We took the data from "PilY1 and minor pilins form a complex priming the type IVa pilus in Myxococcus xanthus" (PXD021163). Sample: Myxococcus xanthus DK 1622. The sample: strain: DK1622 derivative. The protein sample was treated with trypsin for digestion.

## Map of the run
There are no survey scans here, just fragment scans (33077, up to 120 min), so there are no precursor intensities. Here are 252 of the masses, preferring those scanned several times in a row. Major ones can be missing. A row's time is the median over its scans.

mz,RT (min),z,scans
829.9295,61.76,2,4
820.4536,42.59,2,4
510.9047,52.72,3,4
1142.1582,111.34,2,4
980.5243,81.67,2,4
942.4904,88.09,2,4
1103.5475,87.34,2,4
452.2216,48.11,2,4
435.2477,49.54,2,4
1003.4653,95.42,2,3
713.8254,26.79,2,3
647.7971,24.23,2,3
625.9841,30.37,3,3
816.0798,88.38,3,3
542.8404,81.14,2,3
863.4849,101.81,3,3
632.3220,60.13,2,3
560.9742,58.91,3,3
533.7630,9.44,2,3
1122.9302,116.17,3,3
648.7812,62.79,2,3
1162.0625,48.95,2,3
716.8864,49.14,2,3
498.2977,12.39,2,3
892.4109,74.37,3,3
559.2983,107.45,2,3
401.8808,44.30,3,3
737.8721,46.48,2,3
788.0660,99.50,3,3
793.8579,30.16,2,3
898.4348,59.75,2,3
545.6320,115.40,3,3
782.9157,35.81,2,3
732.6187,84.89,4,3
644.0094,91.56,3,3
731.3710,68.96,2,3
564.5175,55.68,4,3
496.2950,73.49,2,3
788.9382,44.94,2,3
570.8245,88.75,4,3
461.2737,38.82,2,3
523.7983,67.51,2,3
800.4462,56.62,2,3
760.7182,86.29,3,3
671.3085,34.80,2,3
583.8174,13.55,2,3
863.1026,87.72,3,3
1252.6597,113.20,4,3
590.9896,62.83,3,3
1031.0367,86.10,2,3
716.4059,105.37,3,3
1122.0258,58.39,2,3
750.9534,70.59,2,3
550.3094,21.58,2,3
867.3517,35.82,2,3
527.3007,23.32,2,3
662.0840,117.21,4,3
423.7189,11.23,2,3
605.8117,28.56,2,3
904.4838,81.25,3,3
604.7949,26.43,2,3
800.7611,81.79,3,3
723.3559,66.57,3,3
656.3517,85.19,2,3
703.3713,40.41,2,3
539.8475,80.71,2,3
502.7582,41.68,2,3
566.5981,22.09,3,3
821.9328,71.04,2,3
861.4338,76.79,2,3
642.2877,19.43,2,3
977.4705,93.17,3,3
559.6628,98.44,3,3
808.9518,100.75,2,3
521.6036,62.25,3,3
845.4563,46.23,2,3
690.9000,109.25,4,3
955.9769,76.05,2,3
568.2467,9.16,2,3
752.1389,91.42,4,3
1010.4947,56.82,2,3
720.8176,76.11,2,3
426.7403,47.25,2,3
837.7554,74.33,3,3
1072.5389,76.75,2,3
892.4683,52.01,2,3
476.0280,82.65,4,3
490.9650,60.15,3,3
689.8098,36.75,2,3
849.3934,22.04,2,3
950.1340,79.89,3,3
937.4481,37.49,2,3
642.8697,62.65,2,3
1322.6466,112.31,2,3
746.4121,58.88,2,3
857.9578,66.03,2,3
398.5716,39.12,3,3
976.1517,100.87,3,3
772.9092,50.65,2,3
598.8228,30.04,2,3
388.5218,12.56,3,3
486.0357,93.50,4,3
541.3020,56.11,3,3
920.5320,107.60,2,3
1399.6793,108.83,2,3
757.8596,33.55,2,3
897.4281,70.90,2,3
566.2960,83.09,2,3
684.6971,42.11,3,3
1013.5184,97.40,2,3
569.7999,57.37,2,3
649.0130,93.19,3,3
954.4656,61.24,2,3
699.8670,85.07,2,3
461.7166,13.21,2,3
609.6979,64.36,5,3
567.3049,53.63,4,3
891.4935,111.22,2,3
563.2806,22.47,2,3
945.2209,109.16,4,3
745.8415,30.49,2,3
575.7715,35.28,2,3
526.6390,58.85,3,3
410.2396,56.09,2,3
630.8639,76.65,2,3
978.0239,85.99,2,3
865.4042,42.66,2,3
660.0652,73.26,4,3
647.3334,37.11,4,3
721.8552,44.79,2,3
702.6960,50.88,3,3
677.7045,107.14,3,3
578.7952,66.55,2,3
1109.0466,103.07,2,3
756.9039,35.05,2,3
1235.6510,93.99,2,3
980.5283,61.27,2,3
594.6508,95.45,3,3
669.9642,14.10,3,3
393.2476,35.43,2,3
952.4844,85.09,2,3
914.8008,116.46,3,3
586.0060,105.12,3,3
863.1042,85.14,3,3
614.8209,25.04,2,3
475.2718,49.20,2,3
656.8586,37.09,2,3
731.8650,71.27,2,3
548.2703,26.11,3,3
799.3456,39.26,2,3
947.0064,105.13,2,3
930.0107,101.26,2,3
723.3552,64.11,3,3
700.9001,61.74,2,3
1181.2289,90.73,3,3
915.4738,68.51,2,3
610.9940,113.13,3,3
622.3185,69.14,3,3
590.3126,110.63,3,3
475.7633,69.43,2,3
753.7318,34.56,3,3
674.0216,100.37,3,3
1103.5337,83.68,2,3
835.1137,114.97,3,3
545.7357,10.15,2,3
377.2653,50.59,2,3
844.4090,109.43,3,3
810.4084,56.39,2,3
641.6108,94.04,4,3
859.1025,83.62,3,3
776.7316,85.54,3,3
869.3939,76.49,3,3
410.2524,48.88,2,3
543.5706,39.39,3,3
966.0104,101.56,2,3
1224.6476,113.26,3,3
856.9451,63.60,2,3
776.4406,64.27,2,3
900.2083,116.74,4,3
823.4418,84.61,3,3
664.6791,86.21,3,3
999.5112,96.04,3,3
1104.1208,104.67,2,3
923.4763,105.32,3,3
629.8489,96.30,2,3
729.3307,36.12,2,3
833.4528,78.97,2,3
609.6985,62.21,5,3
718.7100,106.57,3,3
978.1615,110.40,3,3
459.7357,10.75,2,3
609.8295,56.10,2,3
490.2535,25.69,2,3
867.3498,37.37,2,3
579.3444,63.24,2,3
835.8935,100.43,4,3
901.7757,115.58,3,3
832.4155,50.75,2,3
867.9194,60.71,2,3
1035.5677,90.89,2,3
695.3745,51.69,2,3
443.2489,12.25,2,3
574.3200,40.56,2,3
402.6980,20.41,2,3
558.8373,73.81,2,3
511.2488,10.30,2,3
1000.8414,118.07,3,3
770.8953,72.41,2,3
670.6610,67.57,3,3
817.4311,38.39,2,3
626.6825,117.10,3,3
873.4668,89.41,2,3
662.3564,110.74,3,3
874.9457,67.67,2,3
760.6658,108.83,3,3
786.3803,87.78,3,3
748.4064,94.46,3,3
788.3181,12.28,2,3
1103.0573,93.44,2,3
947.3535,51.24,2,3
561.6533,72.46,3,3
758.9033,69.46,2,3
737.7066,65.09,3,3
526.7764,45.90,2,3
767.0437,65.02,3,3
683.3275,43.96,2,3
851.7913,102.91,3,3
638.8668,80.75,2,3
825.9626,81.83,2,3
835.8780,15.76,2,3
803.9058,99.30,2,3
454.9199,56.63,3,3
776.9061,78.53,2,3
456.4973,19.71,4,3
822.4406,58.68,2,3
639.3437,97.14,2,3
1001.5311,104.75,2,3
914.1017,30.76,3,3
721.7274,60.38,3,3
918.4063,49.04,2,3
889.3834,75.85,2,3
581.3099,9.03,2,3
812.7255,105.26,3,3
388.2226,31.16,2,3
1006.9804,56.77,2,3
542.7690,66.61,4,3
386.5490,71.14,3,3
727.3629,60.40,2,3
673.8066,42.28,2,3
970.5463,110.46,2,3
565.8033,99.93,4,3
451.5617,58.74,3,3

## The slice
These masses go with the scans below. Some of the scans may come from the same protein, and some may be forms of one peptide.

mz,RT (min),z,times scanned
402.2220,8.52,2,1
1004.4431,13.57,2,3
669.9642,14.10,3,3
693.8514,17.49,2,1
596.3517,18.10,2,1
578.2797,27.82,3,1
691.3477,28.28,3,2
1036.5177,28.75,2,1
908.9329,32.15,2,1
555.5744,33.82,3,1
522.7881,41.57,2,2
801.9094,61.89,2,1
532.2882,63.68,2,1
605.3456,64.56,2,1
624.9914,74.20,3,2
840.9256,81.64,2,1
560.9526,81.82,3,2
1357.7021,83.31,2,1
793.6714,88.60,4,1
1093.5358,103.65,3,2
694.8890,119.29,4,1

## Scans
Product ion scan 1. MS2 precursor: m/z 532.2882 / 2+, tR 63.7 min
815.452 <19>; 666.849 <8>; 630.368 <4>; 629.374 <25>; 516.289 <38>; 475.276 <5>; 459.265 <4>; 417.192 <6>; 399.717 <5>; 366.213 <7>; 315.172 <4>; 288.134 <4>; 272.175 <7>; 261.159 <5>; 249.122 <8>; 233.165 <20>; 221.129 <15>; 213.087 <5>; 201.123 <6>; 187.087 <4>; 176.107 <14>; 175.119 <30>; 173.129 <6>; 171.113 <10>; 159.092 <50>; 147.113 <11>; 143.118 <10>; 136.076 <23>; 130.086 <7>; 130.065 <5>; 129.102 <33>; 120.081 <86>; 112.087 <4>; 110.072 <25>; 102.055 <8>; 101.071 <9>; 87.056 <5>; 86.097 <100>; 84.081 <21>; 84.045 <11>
Sequence: FTWLGANVR
Confidence in the match: 99%
Lower-ranked matches: none close
What each peak is: 175.119 y1 +R, 459.265 y4 +ANV, 516.289 y5 +G, 629.374 y6 +L, 815.452 y7 +W, 249.122 b2 +FT, 399.717 y7-NH3²⁺, 417.192 b3-H2O, 221.129 a2, 143.118 internal-LG-CO, 171.113 internal-LG, 288.134 internal-TW, 86.097 imm(L/I), 87.056 imm(N), 112.087 imm(R-NH3), 120.081 imm(F), 159.092 imm(W)

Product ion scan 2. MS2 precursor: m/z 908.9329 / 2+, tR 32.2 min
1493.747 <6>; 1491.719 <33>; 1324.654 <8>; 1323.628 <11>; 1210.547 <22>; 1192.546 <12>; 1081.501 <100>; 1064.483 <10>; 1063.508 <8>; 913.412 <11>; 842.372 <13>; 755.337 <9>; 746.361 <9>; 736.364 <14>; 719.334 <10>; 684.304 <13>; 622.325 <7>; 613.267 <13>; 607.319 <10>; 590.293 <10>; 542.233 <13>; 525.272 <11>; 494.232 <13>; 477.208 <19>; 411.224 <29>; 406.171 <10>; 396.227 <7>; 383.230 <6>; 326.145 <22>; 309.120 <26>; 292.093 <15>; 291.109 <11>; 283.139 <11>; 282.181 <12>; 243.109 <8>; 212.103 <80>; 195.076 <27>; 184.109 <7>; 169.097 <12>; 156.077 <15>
Sequence: NPNPALEPAASAAANQGSH
Confidence in the match: 99%
Lower-ranked matches: none close
What each peak is: 156.077 y1 +H, 243.109 y2 +S, 542.233 y5 +NQG, 613.267 y6 +A, 684.304 y7 +A, 755.337 y8 +A, 842.372 y9 +S, 913.412 y10 +A, 1081.501 y12 +PA, 1210.547 y13 +E, 1323.628 y14 +L, 1491.719 y16 +PA, 746.361 y16²⁺, 212.103 b2 +NP, 326.145 b3 +N, 494.232 b5 +PA, 607.319 b6 +L, 736.364 b7 +E, 1064.483 y12-NH3, 1192.546 y13-H2O, 195.076 b2-NH3, 309.120 b3-NH3, 406.171 b4-NH3, 477.208 b5-NH3, 590.293 b6-NH3, 719.334 b7-NH3, 184.109 a2, 169.097 internal-PA, 282.181 internal-PAL, 283.139 internal-NPA, 396.227 internal-NPAL, 411.224 internal-PALE

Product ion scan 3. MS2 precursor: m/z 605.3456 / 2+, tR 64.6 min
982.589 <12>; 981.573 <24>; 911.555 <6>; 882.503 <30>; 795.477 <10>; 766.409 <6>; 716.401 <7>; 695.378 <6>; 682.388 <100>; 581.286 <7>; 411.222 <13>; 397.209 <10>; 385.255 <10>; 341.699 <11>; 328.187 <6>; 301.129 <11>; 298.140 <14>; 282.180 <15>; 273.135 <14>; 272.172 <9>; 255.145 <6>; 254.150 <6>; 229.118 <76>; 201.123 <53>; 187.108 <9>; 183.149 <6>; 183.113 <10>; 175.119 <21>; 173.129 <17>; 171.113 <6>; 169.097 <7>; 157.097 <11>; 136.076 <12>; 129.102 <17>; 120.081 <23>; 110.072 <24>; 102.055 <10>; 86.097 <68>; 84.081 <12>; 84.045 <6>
Sequence: VEVSLPAELPR
Confidence in the match: 99%
Lower-ranked matches: none close
What each peak is: 175.119 y1 +R, 272.172 y2 +P, 385.255 y3 +L, 682.388 y6 +PAE, 341.699 y6²⁺, 795.477 y7 +L, 882.503 y8 +S, 981.573 y9 +V, 229.118 b2 +VE, 328.187 b3 +V, 255.145 y2-NH3, 397.209 b4-H2O, 201.123 a2, 169.097 internal-PA, 187.108 internal-VS, 282.180 internal-LPA, 298.140 internal-PAE, 411.222 internal-LPAE, 84.045 imm(E-H2O), 86.097 imm(L/I), 102.055 imm(E)

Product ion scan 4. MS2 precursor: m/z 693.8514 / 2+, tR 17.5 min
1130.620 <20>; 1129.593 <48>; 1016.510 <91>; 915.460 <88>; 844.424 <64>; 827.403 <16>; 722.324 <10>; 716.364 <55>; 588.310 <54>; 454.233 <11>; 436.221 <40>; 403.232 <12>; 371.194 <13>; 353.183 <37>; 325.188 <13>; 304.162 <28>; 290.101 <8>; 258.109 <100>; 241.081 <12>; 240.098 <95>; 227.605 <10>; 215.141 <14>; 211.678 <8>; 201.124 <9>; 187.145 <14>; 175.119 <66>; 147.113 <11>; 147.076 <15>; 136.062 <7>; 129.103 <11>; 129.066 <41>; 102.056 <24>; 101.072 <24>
Sequence: EQLTAQQGQVER
Confidence in the match: 99%
Lower-ranked matches: none close
What each peak is: 175.119 y1 +R, 304.162 y2 +E, 403.232 y3 +V, 588.310 y5 +GQ, 716.364 y6 +Q, 844.424 y7 +Q, 915.460 y8 +A, 1016.510 y9 +T, 1129.593 y10 +L, 258.109 b2 +EQ, 371.194 b3 +L, 827.403 y7-NH3, 240.098 b2-H2O, 241.081 b2-NH3, 353.183 b3-H2O, 454.233 b4-H2O, 102.056 a1, 187.145 internal-LT-CO, 215.141 internal-LT, 101.072 imm(Q)

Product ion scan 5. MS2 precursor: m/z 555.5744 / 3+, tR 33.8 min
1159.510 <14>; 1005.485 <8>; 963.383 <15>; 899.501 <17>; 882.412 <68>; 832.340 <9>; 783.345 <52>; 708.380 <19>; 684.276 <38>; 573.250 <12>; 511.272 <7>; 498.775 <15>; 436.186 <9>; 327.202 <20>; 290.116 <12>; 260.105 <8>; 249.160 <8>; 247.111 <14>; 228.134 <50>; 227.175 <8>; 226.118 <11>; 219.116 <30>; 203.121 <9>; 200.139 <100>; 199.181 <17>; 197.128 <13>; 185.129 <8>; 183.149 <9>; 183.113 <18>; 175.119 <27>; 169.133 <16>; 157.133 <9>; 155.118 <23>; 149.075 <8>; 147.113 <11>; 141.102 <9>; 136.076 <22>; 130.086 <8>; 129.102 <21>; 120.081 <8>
Sequence: M(+15.99)VMQPVMC(+57.02)VHC(+57.02)EK
Confidence in the match: 95%
Lower-ranked matches: MVM(+15.99)QPVMC(+57.02)VHC(+57.02)EK (confidence 5%)
The doubt is over which residue is modified.
What each peak is (best match): 147.113 y1 +K, 436.186 y3 +C(+57.02)E, 573.250 y4 +H, 832.340 y6 +C(+57.02)V, 963.383 y7 +M, 1159.510 y9 +PV, 247.111 b2 +M(+15.99)V, 129.102 y1-H2O, 130.086 y1-NH3, 183.113 b2-CH4SO, 219.116 a2
Likely also present: NIVVGC(+57.02)YER, charge 2, m/z 555.27; its peaks: 175.119 y1, 228.134 b2, 327.202 b3, 684.276 y5, 783.345 y6, 882.412 y7

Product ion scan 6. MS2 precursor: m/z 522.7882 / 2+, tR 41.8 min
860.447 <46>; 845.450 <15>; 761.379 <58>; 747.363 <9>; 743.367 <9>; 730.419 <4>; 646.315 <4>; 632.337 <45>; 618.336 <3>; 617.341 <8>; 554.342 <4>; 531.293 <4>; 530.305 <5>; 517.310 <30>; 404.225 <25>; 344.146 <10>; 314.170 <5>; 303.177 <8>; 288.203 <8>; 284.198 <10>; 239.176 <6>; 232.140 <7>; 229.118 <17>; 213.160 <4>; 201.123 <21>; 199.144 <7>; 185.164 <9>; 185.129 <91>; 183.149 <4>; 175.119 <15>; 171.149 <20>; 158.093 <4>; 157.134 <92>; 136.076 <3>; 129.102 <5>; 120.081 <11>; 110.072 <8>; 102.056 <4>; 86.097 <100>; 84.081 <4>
Sequence: ALVEDITAGR
Confidence in the match: 99%
Lower-ranked matches: none close
What each peak is: 175.119 y1 +R, 232.140 y2 +G, 303.177 y3 +A, 404.225 y4 +T, 517.310 y5 +I, 632.337 y6 +D, 761.379 y7 +E, 860.447 y8 +V, 185.129 b2 +AL, 284.198 b3 +V, 158.093 y1-NH3, 743.367 y7-H2O, 157.134 a2, 185.164 internal-LV-CO, 201.123 internal-VE-CO, 213.160 internal-LV, 229.118 internal-VE, 344.146 internal-VED, 86.097 imm(L/I), 102.056 imm(E)

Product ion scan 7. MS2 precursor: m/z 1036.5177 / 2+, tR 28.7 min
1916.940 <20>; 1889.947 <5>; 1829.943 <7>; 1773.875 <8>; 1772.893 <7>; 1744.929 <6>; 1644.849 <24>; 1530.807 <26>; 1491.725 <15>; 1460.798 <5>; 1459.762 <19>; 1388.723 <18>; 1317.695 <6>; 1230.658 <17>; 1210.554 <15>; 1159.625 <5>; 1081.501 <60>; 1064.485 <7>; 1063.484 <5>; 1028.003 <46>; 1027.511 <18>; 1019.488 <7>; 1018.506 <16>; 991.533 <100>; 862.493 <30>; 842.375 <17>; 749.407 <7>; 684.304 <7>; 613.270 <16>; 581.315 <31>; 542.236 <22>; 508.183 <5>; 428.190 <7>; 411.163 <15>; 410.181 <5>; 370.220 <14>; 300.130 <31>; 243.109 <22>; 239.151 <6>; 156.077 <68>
Relative to scan 2, this peptide measures about 255.17 Da heavier. The peaks in common include scan 2's y2, y5, y6, y7, y9, y12, y13 and y16. Shifted by that mass: scan 2's b3 to 581.315 (b5 here), b5 to 749.407 (b7 here), b6 to 862.493 (b8 here), b7 to 991.533 (b9 here).
Sequence: VRNPNPALEPAASAAANQGSH
Confidence in the match: 99%
Lower-ranked matches: none close
What each peak is: 156.077 y1 +H, 243.109 y2 +S, 300.130 y3 +G, 428.190 y4 +Q, 542.236 y5 +N, 613.270 y6 +A, 684.304 y7 +A, 842.375 y9 +SA, 1081.501 y12 +PAA, 1210.554 y13 +E, 1491.725 y16 +PAL, 370.220 b3 +VRN, 581.315 b5 +PN, 749.407 b7 +PA, 862.493 b8 +L, 991.533 b9 +E, 1159.625 b11 +PA, 1230.658 b12 +A, 1317.695 b13 +S, 1388.723 b14 +A, 1459.762 b15 +A, 1530.807 b16 +A, 1644.849 b17 +N, 1772.893 b18 +Q, 1829.943 b19 +G, 1916.940 b20 +S, 410.181 y4-H2O, 411.163 y4-NH3, 1063.484 y12-H2O, 1064.485 y12-NH3, 239.151 b2-NH3, 1027.511 prec-H2O²⁺, 1028.003 prec-NH3²⁺

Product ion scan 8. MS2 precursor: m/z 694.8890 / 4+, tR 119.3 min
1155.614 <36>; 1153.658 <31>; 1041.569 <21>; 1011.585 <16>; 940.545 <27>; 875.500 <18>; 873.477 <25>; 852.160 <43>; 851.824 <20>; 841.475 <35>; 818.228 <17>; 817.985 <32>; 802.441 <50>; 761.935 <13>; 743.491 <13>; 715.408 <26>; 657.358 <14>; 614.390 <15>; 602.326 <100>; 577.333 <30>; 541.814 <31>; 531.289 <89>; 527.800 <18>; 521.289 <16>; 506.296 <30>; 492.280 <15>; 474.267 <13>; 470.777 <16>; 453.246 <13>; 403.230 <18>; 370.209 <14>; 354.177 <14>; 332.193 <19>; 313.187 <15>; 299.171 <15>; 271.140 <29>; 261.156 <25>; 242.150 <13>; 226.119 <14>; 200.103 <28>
Sequence: VKSQDVLAVAAAVAQAVGGPAASLAGAAANK
Confidence in the match: 99%
Lower-ranked matches: none close
What each peak is: 261.156 y2 +NK, 332.193 y3 +A, 403.230 y4 +A, 474.267 y5 +A, 531.289 y6 +G, 602.326 y7 +A, 715.408 y8 +L, 802.441 y9 +S, 873.477 y10 +A, 1041.569 y12 +PA, 521.289 y12²⁺, 1155.614 y14 +GG, 657.358 b6, 841.475 b8 +LA, 940.545 b9 +V, 470.777 b9²⁺, 1011.585 b10 +A, 506.296 b10²⁺, 541.814 b11²⁺ +A, 1153.658 b12 +A, 577.333 b12²⁺, 761.935 b16²⁺, 200.103 internal-AQ, 226.119 internal-GPA, 242.150 internal-AVA, 271.140 internal-AQA, 299.171 internal-VAQ, 313.187 internal-AVAA, 370.209 internal-AVAQ

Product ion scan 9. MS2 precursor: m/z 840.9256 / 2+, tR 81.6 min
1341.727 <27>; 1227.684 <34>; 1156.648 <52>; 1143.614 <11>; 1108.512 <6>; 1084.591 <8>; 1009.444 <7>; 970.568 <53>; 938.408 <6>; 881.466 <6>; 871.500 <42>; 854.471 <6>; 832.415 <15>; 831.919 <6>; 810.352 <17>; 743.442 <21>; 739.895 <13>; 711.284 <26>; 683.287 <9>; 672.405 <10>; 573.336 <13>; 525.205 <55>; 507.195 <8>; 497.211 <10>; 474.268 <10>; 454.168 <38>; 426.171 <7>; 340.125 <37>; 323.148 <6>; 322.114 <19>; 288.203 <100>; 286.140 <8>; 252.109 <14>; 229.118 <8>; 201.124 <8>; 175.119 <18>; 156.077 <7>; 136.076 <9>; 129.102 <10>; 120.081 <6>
Sequence: SDHNAWVQAVVADLR
Confidence in the match: 99%
Lower-ranked matches: none close
What each peak is: 175.119 y1 +R, 288.203 y2 +L, 474.268 y4 +AD, 573.336 y5 +V, 672.405 y6 +V, 743.442 y7 +A, 871.500 y8 +Q, 970.568 y9 +V, 1156.648 y10 +W, 1227.684 y11 +A, 1341.727 y12 +N, 739.895 y13²⁺ +H, 340.125 b3 +SDH, 454.168 b4 +N, 525.205 b5 +A, 711.284 b6 +W, 810.352 b7 +V, 938.408 b8 +Q, 1009.444 b9 +A, 1108.512 b10 +V, 854.471 y8-NH3, 322.114 b3-H2O, 507.195 b5-H2O, 426.171 a4, 497.211 a5, 683.287 a6, 831.919 prec-H2O²⁺, 832.415 prec-NH3²⁺, 201.124 internal-DL-CO, 229.118 internal-DL, 252.109 internal-HN, 286.140 internal-VAD, 323.148 internal-HNA

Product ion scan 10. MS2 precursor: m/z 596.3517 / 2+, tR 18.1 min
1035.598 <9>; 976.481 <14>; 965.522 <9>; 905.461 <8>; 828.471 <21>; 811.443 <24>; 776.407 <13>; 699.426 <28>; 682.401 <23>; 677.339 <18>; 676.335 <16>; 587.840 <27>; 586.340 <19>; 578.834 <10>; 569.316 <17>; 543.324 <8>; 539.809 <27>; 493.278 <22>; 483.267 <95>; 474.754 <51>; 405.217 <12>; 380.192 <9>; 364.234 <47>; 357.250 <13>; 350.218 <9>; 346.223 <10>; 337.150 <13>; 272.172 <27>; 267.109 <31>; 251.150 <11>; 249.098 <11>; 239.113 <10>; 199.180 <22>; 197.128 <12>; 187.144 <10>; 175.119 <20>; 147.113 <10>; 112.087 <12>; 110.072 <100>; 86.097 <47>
Sequence: LLHELGTRPR
Confidence in the match: 99%
Lower-ranked matches: none close
What each peak is: 175.119 y1 +R, 272.172 y2 +P, 586.340 y5 +GTR, 699.426 y6 +L, 350.218 y6²⁺, 828.471 y7 +E, 965.522 y8 +H, 483.267 y8²⁺, 539.809 y9²⁺ +L, 364.234 b3 +LLH, 493.278 b4 +E, 569.316 y5-NH3, 682.401 y6-NH3, 811.443 y7-NH3, 474.754 y8-NH3²⁺, 346.223 b3-H2O, 199.180 a2, 587.840 prec-NH3²⁺, 239.113 internal-HE-CO, 249.098 internal-HE-H2O, 251.150 internal-LH, 267.109 internal-HE, 380.192 internal-LHE, 86.097 imm(L/I), 110.072 imm(H), 112.087 imm(R-NH3)

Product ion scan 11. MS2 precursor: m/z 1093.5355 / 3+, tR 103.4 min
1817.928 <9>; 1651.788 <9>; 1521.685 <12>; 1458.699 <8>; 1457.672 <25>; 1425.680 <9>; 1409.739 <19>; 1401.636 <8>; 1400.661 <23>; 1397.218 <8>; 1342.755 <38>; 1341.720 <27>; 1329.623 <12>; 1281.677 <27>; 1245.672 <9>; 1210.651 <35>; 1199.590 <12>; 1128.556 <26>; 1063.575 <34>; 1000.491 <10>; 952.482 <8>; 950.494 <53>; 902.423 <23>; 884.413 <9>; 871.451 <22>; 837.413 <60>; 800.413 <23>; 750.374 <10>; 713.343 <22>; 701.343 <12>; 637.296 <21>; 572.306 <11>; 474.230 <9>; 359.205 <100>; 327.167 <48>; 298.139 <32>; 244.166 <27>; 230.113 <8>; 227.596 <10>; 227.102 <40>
Sequence: IEGNPDHPVNQGAAGPWEQAFLLSLYDPSR
Confidence in the match: 90%
Lower-ranked matches: none close
What each peak is: 359.205 y3 +PSR, 474.230 y4 +D, 637.296 y5 +Y, 750.374 y6 +L, 837.413 y7 +S, 950.494 y8 +L, 1063.575 y9 +L, 1210.651 y10 +F, 1281.677 y11 +A, 1409.739 y12 +Q, 1329.623 b13, 1400.661 b14 +A, 1457.672 b15 +G

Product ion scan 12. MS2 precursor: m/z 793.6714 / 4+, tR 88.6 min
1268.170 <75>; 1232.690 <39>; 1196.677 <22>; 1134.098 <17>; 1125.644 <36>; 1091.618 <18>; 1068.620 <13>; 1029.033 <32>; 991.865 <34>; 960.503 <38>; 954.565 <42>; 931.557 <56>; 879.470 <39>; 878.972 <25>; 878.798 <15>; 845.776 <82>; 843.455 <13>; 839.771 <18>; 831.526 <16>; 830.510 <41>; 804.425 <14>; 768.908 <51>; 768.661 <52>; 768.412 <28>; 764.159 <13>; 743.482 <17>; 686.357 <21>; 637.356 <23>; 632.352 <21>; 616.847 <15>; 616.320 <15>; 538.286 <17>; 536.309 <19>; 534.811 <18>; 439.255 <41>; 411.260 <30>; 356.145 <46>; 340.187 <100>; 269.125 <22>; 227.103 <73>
Sequence: TPPELVPGNPLHYASGMTLAGHTSGLLITAR
Confidence in the match: 90%
Lower-ranked matches: none close
What each peak is: 743.482 y7, 830.510 y8 +S, 931.557 y9 +T, 1068.620 y10 +H, 534.811 y10²⁺, 1125.644 y11 +G, 1196.677 y12 +A, 843.455 y17²⁺, 878.972 y18²⁺ +A, 960.503 y19²⁺ +Y, 1029.033 y20²⁺ +H, 686.357 y20³⁺, 1134.098 y22²⁺ +PL, 1268.170 y25²⁺ +PGN, 845.776 y25³⁺, 878.798 y26³⁺ +V, 991.865 y29³⁺ +PEL, 768.412 y30⁴⁺ +P, 538.286 b5, 637.356 b6 +V, 227.103 internal-PE, 269.125 internal-PGN, 340.187 internal-PEL, 439.255 internal-PELV, 536.309 internal-PPELV, 616.320 internal-PGNPLH, 768.661 y30⁴⁺ isotope, 768.908 y30⁴⁺ 2nd isotope, 879.470 y18²⁺ isotope

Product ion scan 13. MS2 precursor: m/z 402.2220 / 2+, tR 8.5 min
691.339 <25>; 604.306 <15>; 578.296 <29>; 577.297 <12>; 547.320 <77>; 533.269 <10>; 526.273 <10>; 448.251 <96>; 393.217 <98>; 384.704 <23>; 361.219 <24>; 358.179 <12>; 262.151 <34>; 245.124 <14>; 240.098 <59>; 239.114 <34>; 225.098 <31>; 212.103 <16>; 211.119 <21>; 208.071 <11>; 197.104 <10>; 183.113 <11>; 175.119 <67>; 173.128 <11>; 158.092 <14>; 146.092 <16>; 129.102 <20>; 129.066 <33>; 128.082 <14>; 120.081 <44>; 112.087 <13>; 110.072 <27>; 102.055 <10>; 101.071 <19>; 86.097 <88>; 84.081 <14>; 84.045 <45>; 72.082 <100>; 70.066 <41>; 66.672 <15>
Sequence: QQVSVSR
Confidence in the match: 99%
Lower-ranked matches: none close
What each peak is: 175.119 y1 +R, 262.151 y2 +S, 361.219 y3 +V, 448.251 y4 +S, 547.320 y5 +V, 158.092 y1-NH3, 245.124 y2-NH3, 239.114 b2-H2O, 240.098 b2-NH3, 101.071 a1, 393.217 prec-H2O²⁺, 72.082 imm(V), 84.045 imm(Q-NH3), 112.087 imm(R-NH3)

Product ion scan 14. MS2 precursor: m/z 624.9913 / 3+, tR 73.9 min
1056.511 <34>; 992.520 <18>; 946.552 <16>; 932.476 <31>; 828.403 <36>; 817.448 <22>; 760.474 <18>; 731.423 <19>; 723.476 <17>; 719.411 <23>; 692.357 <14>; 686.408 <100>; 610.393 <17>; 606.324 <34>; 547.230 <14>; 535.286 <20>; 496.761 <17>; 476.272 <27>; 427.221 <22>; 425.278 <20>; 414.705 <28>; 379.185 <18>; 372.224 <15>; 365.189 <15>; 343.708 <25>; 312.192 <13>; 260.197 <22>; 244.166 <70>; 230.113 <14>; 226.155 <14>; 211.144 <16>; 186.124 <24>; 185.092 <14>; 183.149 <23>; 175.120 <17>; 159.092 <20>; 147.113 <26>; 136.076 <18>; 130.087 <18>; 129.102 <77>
Sequence: M(+15.99)ENRPLALDMPLSELK
Confidence in the match: 99%
Lower-ranked matches: none close
What each peak is: 147.113 y1 +K, 260.197 y2 +L, 476.272 y4 +SE, 686.408 y6 +PL, 343.708 y6²⁺, 817.448 y7 +M, 932.476 y8 +D, 547.230 b4, 379.185 b6²⁺ +PL, 828.403 b7 +A, 414.705 b7²⁺, 1056.511 b9 +LD, 129.102 y1-H2O, 130.087 y1-NH3, 992.520 b9-CH4SO, 427.221 internal-PLSE
Likely also present: GKPTLIIVTTQIAYGAPK, charge 3, m/z 624.37; its peaks: 186.124 b2, 244.166 y2, 372.224 y4, 535.286 y5, 606.324 y6, 610.393 b6, 719.411 y7, 723.476 b7

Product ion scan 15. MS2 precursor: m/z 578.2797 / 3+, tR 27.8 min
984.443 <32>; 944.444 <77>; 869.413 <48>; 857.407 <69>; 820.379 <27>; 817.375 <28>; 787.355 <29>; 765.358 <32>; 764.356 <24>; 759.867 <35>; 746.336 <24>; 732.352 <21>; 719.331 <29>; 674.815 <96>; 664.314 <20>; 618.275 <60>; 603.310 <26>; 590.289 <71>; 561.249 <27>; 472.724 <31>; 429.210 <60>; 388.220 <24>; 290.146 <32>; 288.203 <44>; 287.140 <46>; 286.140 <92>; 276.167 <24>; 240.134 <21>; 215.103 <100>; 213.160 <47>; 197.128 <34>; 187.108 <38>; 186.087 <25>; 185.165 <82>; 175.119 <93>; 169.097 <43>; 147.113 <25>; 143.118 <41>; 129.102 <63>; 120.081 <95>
Sequence: VDAVLGGHDHEALEDR
Confidence in the match: 99%
Lower-ranked matches: none close
What each peak is: 175.119 y1 +R, 290.146 y2 +D, 603.310 y5 +ALE, 732.352 y6 +E, 869.413 y7 +H, 984.443 y8 +D, 561.249 y9²⁺ +H, 618.275 y11²⁺ +GG, 674.815 y12²⁺ +L, 759.867 y14²⁺ +AV, 817.375 y15²⁺ +D, 215.103 b2 +VD, 286.140 b3 +A, 187.108 a2

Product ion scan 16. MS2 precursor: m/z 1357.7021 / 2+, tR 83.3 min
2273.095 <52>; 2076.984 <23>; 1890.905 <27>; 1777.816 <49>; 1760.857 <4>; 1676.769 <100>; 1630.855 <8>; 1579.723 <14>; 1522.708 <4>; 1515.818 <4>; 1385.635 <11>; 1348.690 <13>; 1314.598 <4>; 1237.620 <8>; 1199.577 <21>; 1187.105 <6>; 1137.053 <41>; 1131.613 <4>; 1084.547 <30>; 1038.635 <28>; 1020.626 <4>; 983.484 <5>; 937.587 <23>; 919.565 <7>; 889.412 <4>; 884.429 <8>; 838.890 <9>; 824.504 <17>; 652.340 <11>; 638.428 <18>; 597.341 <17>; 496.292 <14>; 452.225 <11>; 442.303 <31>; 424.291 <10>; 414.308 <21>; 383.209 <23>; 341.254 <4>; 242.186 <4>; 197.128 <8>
Sequence: KLTVPVWITPGHADDTVTMSLGYGR
Confidence in the match: 99%
Lower-ranked matches: none close
What each peak is: 452.225 y4, 652.340 y6 +SL, 884.429 y8 +TM, 1084.547 y10 +TV, 1199.577 y11 +D, 1314.598 y12 +D, 1385.635 y13 +A, 1522.708 y14 +H, 1579.723 y15 +G, 1676.769 y16 +P, 838.890 y16²⁺, 1777.816 y17 +T, 889.412 y17²⁺, 1890.905 y18 +I, 2076.984 y19 +W, 2273.095 y21 +PV, 1137.053 y21²⁺, 242.186 b2 +KL, 442.303 b4 +TV, 638.428 b6 +PV, 824.504 b7 +W, 937.587 b8 +I, 1038.635 b9 +T, 1515.818 b14, 1630.855 b15 +D, 424.291 b4-H2O, 1020.626 b9-H2O, 414.308 a4, 1348.690 prec-H2O²⁺, 197.128 internal-VP, 383.209 internal-PVW, 496.292 internal-PVWI, 597.341 internal-PVWIT

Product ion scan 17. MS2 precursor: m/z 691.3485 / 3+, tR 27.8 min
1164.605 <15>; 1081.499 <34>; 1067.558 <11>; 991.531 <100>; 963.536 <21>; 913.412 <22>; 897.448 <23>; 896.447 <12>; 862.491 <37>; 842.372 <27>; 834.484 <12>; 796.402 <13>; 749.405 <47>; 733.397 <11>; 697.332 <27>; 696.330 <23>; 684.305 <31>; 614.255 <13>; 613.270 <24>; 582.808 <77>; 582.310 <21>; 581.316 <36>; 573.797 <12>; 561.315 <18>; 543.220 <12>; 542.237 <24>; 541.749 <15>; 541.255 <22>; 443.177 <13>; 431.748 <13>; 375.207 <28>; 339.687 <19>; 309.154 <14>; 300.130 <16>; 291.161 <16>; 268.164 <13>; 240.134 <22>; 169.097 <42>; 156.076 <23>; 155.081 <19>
The same neutral mass as scan 7, at another charge. Recurring here: scan 7's b9, y1, y3, y5, y6, y7, y9 and y12.
Sequence: VRNPNPALEPAASAAANQGSH
Confidence in the match: 99%
Lower-ranked matches: none close
What each peak is: 156.076 y1 +H, 300.130 y3 +GS, 542.237 y5 +NQ, 613.270 y6 +A, 684.305 y7 +A, 842.372 y9 +SA, 913.412 y10 +A, 1081.499 y12 +PA, 541.255 y12²⁺, 581.316 b5, 291.161 b5²⁺, 339.687 b6²⁺ +P, 749.405 b7 +A, 375.207 b7²⁺, 862.491 b8 +L, 431.748 b8²⁺, 991.531 b9 +E, 963.536 a9, 169.097 internal-PA, 240.134 internal-PAA, 309.154 internal-PNP

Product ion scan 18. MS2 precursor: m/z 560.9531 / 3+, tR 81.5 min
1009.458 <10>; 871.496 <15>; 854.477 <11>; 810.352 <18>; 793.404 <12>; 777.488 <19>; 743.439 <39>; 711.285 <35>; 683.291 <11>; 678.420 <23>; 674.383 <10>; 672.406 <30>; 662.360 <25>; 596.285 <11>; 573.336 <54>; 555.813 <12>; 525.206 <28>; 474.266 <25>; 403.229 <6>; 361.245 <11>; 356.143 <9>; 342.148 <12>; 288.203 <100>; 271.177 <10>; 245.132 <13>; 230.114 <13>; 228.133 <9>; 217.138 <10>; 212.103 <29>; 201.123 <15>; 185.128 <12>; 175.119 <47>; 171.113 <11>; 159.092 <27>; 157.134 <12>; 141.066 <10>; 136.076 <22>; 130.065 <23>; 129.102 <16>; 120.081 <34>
Same neutral mass as scan 9, in a different charge state and at about the same time. Shared peaks include that scan's b9, y1, y2, y4, y5, y6, y7 and y8.
Sequence: SDHNAWVQAVVADLR
Confidence in the match: 99%
Lower-ranked matches: none close
What each peak is: 175.119 y1 +R, 288.203 y2 +L, 403.229 y3 +D, 474.266 y4 +A, 573.336 y5 +V, 672.406 y6 +V, 743.439 y7 +A, 871.496 y8 +Q, 525.206 b5, 711.285 b6 +W, 356.143 b6²⁺, 810.352 b7 +V, 1009.458 b9 +QA, 271.177 y2-NH3, 854.477 y8-NH3, 662.360 y12-H2O²⁺, 683.291 a6, 171.113 internal-AV, 228.133 internal-VQ, 159.092 imm(W)

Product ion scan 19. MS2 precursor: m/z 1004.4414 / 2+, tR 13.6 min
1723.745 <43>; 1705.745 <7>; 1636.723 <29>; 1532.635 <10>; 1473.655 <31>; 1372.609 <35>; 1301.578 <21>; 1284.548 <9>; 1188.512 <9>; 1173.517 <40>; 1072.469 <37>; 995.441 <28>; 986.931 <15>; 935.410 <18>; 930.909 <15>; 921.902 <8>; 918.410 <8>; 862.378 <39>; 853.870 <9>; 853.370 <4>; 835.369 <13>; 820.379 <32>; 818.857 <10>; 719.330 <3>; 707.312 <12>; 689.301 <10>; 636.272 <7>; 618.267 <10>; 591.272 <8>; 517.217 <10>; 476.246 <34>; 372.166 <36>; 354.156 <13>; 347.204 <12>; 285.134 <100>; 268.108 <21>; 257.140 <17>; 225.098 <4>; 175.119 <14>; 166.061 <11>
Sequence: FHSYTAQTHDTQDEATR
Confidence in the match: 99%
Lower-ranked matches: none close
What each peak is: 175.119 y1 +R, 347.204 y3 +AT, 476.246 y4 +E, 591.272 y5 +D, 719.330 y6 +Q, 820.379 y7 +T, 935.410 y8 +D, 1072.469 y9 +H, 1173.517 y10 +T, 1301.578 y11 +Q, 1372.609 y12 +A, 1473.655 y13 +T, 1636.723 y14 +Y, 818.857 y14²⁺, 1723.745 y15 +S, 862.378 y15²⁺, 930.909 y16²⁺ +H, 285.134 b2 +FH, 372.166 b3 +S, 636.272 b5 +YT, 707.312 b6 +A, 835.369 b7 +Q, 1188.512 b10 +THD, 1532.635 b13 +TQD, 1284.548 y11-NH3, 1705.745 y15-H2O, 853.370 y15-H2O²⁺, 853.870 y15-NH3²⁺, 921.902 y16-H2O²⁺, 354.156 b3-H2O, 517.217 b4-H2O, 618.267 b5-H2O, 689.301 b6-H2O, 918.410 b8-H2O, 257.140 a2, 995.441 prec-H2O²⁺, 225.098 internal-HS

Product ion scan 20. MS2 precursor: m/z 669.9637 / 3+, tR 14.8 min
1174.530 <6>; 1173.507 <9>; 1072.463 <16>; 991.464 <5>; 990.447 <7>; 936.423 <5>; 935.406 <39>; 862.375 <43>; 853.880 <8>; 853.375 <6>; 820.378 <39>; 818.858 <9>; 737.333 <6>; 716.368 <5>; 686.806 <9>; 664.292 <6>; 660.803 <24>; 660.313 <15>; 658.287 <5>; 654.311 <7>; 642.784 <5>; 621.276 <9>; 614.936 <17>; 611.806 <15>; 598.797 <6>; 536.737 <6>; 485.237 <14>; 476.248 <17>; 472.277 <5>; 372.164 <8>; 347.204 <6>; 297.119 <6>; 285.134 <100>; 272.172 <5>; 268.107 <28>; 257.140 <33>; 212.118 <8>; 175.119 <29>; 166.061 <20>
Same neutral mass as scan 19, at another charge. The peaks in common include scan 19's y3, y4, y7, y8, y9, y10, y14²⁺ and y15²⁺.
Sequence: FHSYTAQTHDTQDEATR
Confidence in the match: 99%
Lower-ranked matches: none close
What each peak is: 175.119 y1 +R, 347.204 y3 +AT, 476.248 y4 +E, 820.378 y7 +TQD, 935.406 y8 +D, 1072.463 y9 +H, 536.737 y9²⁺, 1173.507 y10 +T, 686.806 y12²⁺ +AQ, 737.333 y13²⁺ +T, 818.858 y14²⁺ +Y, 862.375 y15²⁺ +S, 285.134 b2 +FH, 372.164 b3 +S, 936.423 b8, 642.784 y11-NH3²⁺, 853.375 y15-H2O²⁺, 257.140 a2, 664.292 prec-NH3³⁺, 853.880 y15-H2O²⁺ isotope

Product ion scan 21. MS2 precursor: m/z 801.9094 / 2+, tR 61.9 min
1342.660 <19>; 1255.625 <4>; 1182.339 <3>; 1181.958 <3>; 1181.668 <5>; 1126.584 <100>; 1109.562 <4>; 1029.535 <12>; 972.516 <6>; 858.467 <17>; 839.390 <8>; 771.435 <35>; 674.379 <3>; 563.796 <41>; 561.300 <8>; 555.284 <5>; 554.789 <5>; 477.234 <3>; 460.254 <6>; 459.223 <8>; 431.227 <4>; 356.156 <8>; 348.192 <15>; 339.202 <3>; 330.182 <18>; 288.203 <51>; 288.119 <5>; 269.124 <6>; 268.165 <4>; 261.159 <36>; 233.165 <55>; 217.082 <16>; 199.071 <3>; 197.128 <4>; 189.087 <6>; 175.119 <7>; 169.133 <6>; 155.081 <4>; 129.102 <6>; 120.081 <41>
Sequence: FLSEPGNSPLTGDLR
Confidence in the match: 99%
Lower-ranked matches: none close
What each peak is: 175.119 y1 +R, 288.203 y2 +L, 460.254 y4 +GD, 561.300 y5 +T, 674.379 y6 +L, 771.435 y7 +P, 858.467 y8 +S, 972.516 y9 +N, 1029.535 y10 +G, 1126.584 y11 +P, 563.796 y11²⁺, 1255.625 y12 +E, 1342.660 y13 +S, 261.159 b2 +FL, 348.192 b3 +S, 477.234 b4 +E, 1109.562 y11-NH3, 554.789 y11-H2O²⁺, 555.284 y11-NH3²⁺, 330.182 b3-H2O, 459.223 b4-H2O, 233.165 a2, 155.081 internal-PG, 189.087 internal-SE-CO, 199.071 internal-SE-H2O, 217.082 internal-SE, 269.124 internal-PGN, 356.156 internal-PGNS, 120.081 imm(F)

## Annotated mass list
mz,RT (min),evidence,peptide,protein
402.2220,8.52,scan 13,QQVSVSR,"Molybdopterin oxidoreductase, iron-sulfur binding subunit (Q1CZF9)"
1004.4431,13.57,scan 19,FHSYTAQTHDTQDEATR,"Molybdopterin oxidoreductase, iron-sulfur binding subunit (Q1CZF9)"
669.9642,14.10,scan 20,FHSYTAQTHDTQDEATR,"Molybdopterin oxidoreductase, iron-sulfur binding subunit (Q1CZF9)"
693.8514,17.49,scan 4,EQLTAQQGQVER,"Efflux transporter, RND family, MFP subunit (Q1CWG3)"
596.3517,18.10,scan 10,LLHELGTRPR,"Molybdopterin oxidoreductase, iron-sulfur binding subunit (Q1CZF9)"
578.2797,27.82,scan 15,VDAVLGGHDHEALEDR,5`-nucleotidase (Q1D1G2)
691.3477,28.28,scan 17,VRNPNPALEPAASAAANQGSH,"Molybdopterin oxidoreductase, iron-sulfur binding subunit (Q1CZF9)"
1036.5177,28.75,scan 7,VRNPNPALEPAASAAANQGSH,"Molybdopterin oxidoreductase, iron-sulfur binding subunit (Q1CZF9)"
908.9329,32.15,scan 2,NPNPALEPAASAAANQGSH,"Molybdopterin oxidoreductase, iron-sulfur binding subunit (Q1CZF9)"
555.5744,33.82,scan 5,M(+15.99)VMQPVMC(+57.02)VHC(+57.02)EK (site uncertain),"Molybdopterin oxidoreductase, iron-sulfur binding subunit (Q1CZF9)"
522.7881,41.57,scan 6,ALVEDITAGR,"Molybdopterin oxidoreductase, iron-sulfur binding subunit (Q1CZF9)"
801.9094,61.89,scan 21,FLSEPGNSPLTGDLR,"Molybdopterin oxidoreductase, iron-sulfur binding subunit (Q1CZF9)"
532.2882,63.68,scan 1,FTWLGANVR,5`-nucleotidase (Q1D1G2)
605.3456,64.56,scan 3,VEVSLPAELPR,"Efflux transporter, RND family, MFP subunit (Q1CWG3)"
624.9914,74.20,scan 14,M(+15.99)ENRPLALDMPLSELK,"Molybdopterin oxidoreductase, iron-sulfur binding subunit (Q1CZF9)"
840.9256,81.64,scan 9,SDHNAWVQAVVADLR,"Molybdopterin oxidoreductase, iron-sulfur binding subunit (Q1CZF9)"
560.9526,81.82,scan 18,SDHNAWVQAVVADLR,"Molybdopterin oxidoreductase, iron-sulfur binding subunit (Q1CZF9)"
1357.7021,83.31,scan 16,KLTVPVWITPGHADDTVTMSLGYGR,"Molybdopterin oxidoreductase, iron-sulfur binding subunit (Q1CZF9)"
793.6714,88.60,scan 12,TPPELVPGNPLHYASGMTLAGHTSGLLITAR,"Molybdopterin oxidoreductase, iron-sulfur binding subunit (Q1CZF9)"
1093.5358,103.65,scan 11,IEGNPDHPVNQGAAGPWEQAFLLSLYDPSR,"Molybdopterin oxidoreductase, iron-sulfur binding subunit (Q1CZF9)"
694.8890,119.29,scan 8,VKSQDVLAVAAAVAQAVGGPAASLAGAAANK,"Molybdopterin oxidoreductase, iron-sulfur binding subunit (Q1CZF9)"

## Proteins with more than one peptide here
- Scans 1 and 15: 2 peptides of 5`-nucleotidase (MXAN_5361, Q1D1G2). These scans cover residues 144-152 and 240-255 of its 536 residues.
- Scans 2, 5, 6, 7, 8, 9, 10, 11, 12, 13, 14, 16, 17, 18, 19, 20 and 21: 14 peptides of Molybdopterin oxidoreductase, iron-sulfur binding subunit (MXAN_6079, Q1CZF9). These scans cover residues 123-153, 160-189, 227-241, 253-269, 344-374, 379-393, 448-457, 689-713, 763-778, 851-857, 877-889, 1028-1037 and 1044-1064 of its 1064 residues.
- Scans 3 and 4: 2 peptides of Efflux transporter, RND family, MFP subunit (MXAN_7147, Q1CWG3). These scans cover residues 204-215 and 313-323 of its 414 residues.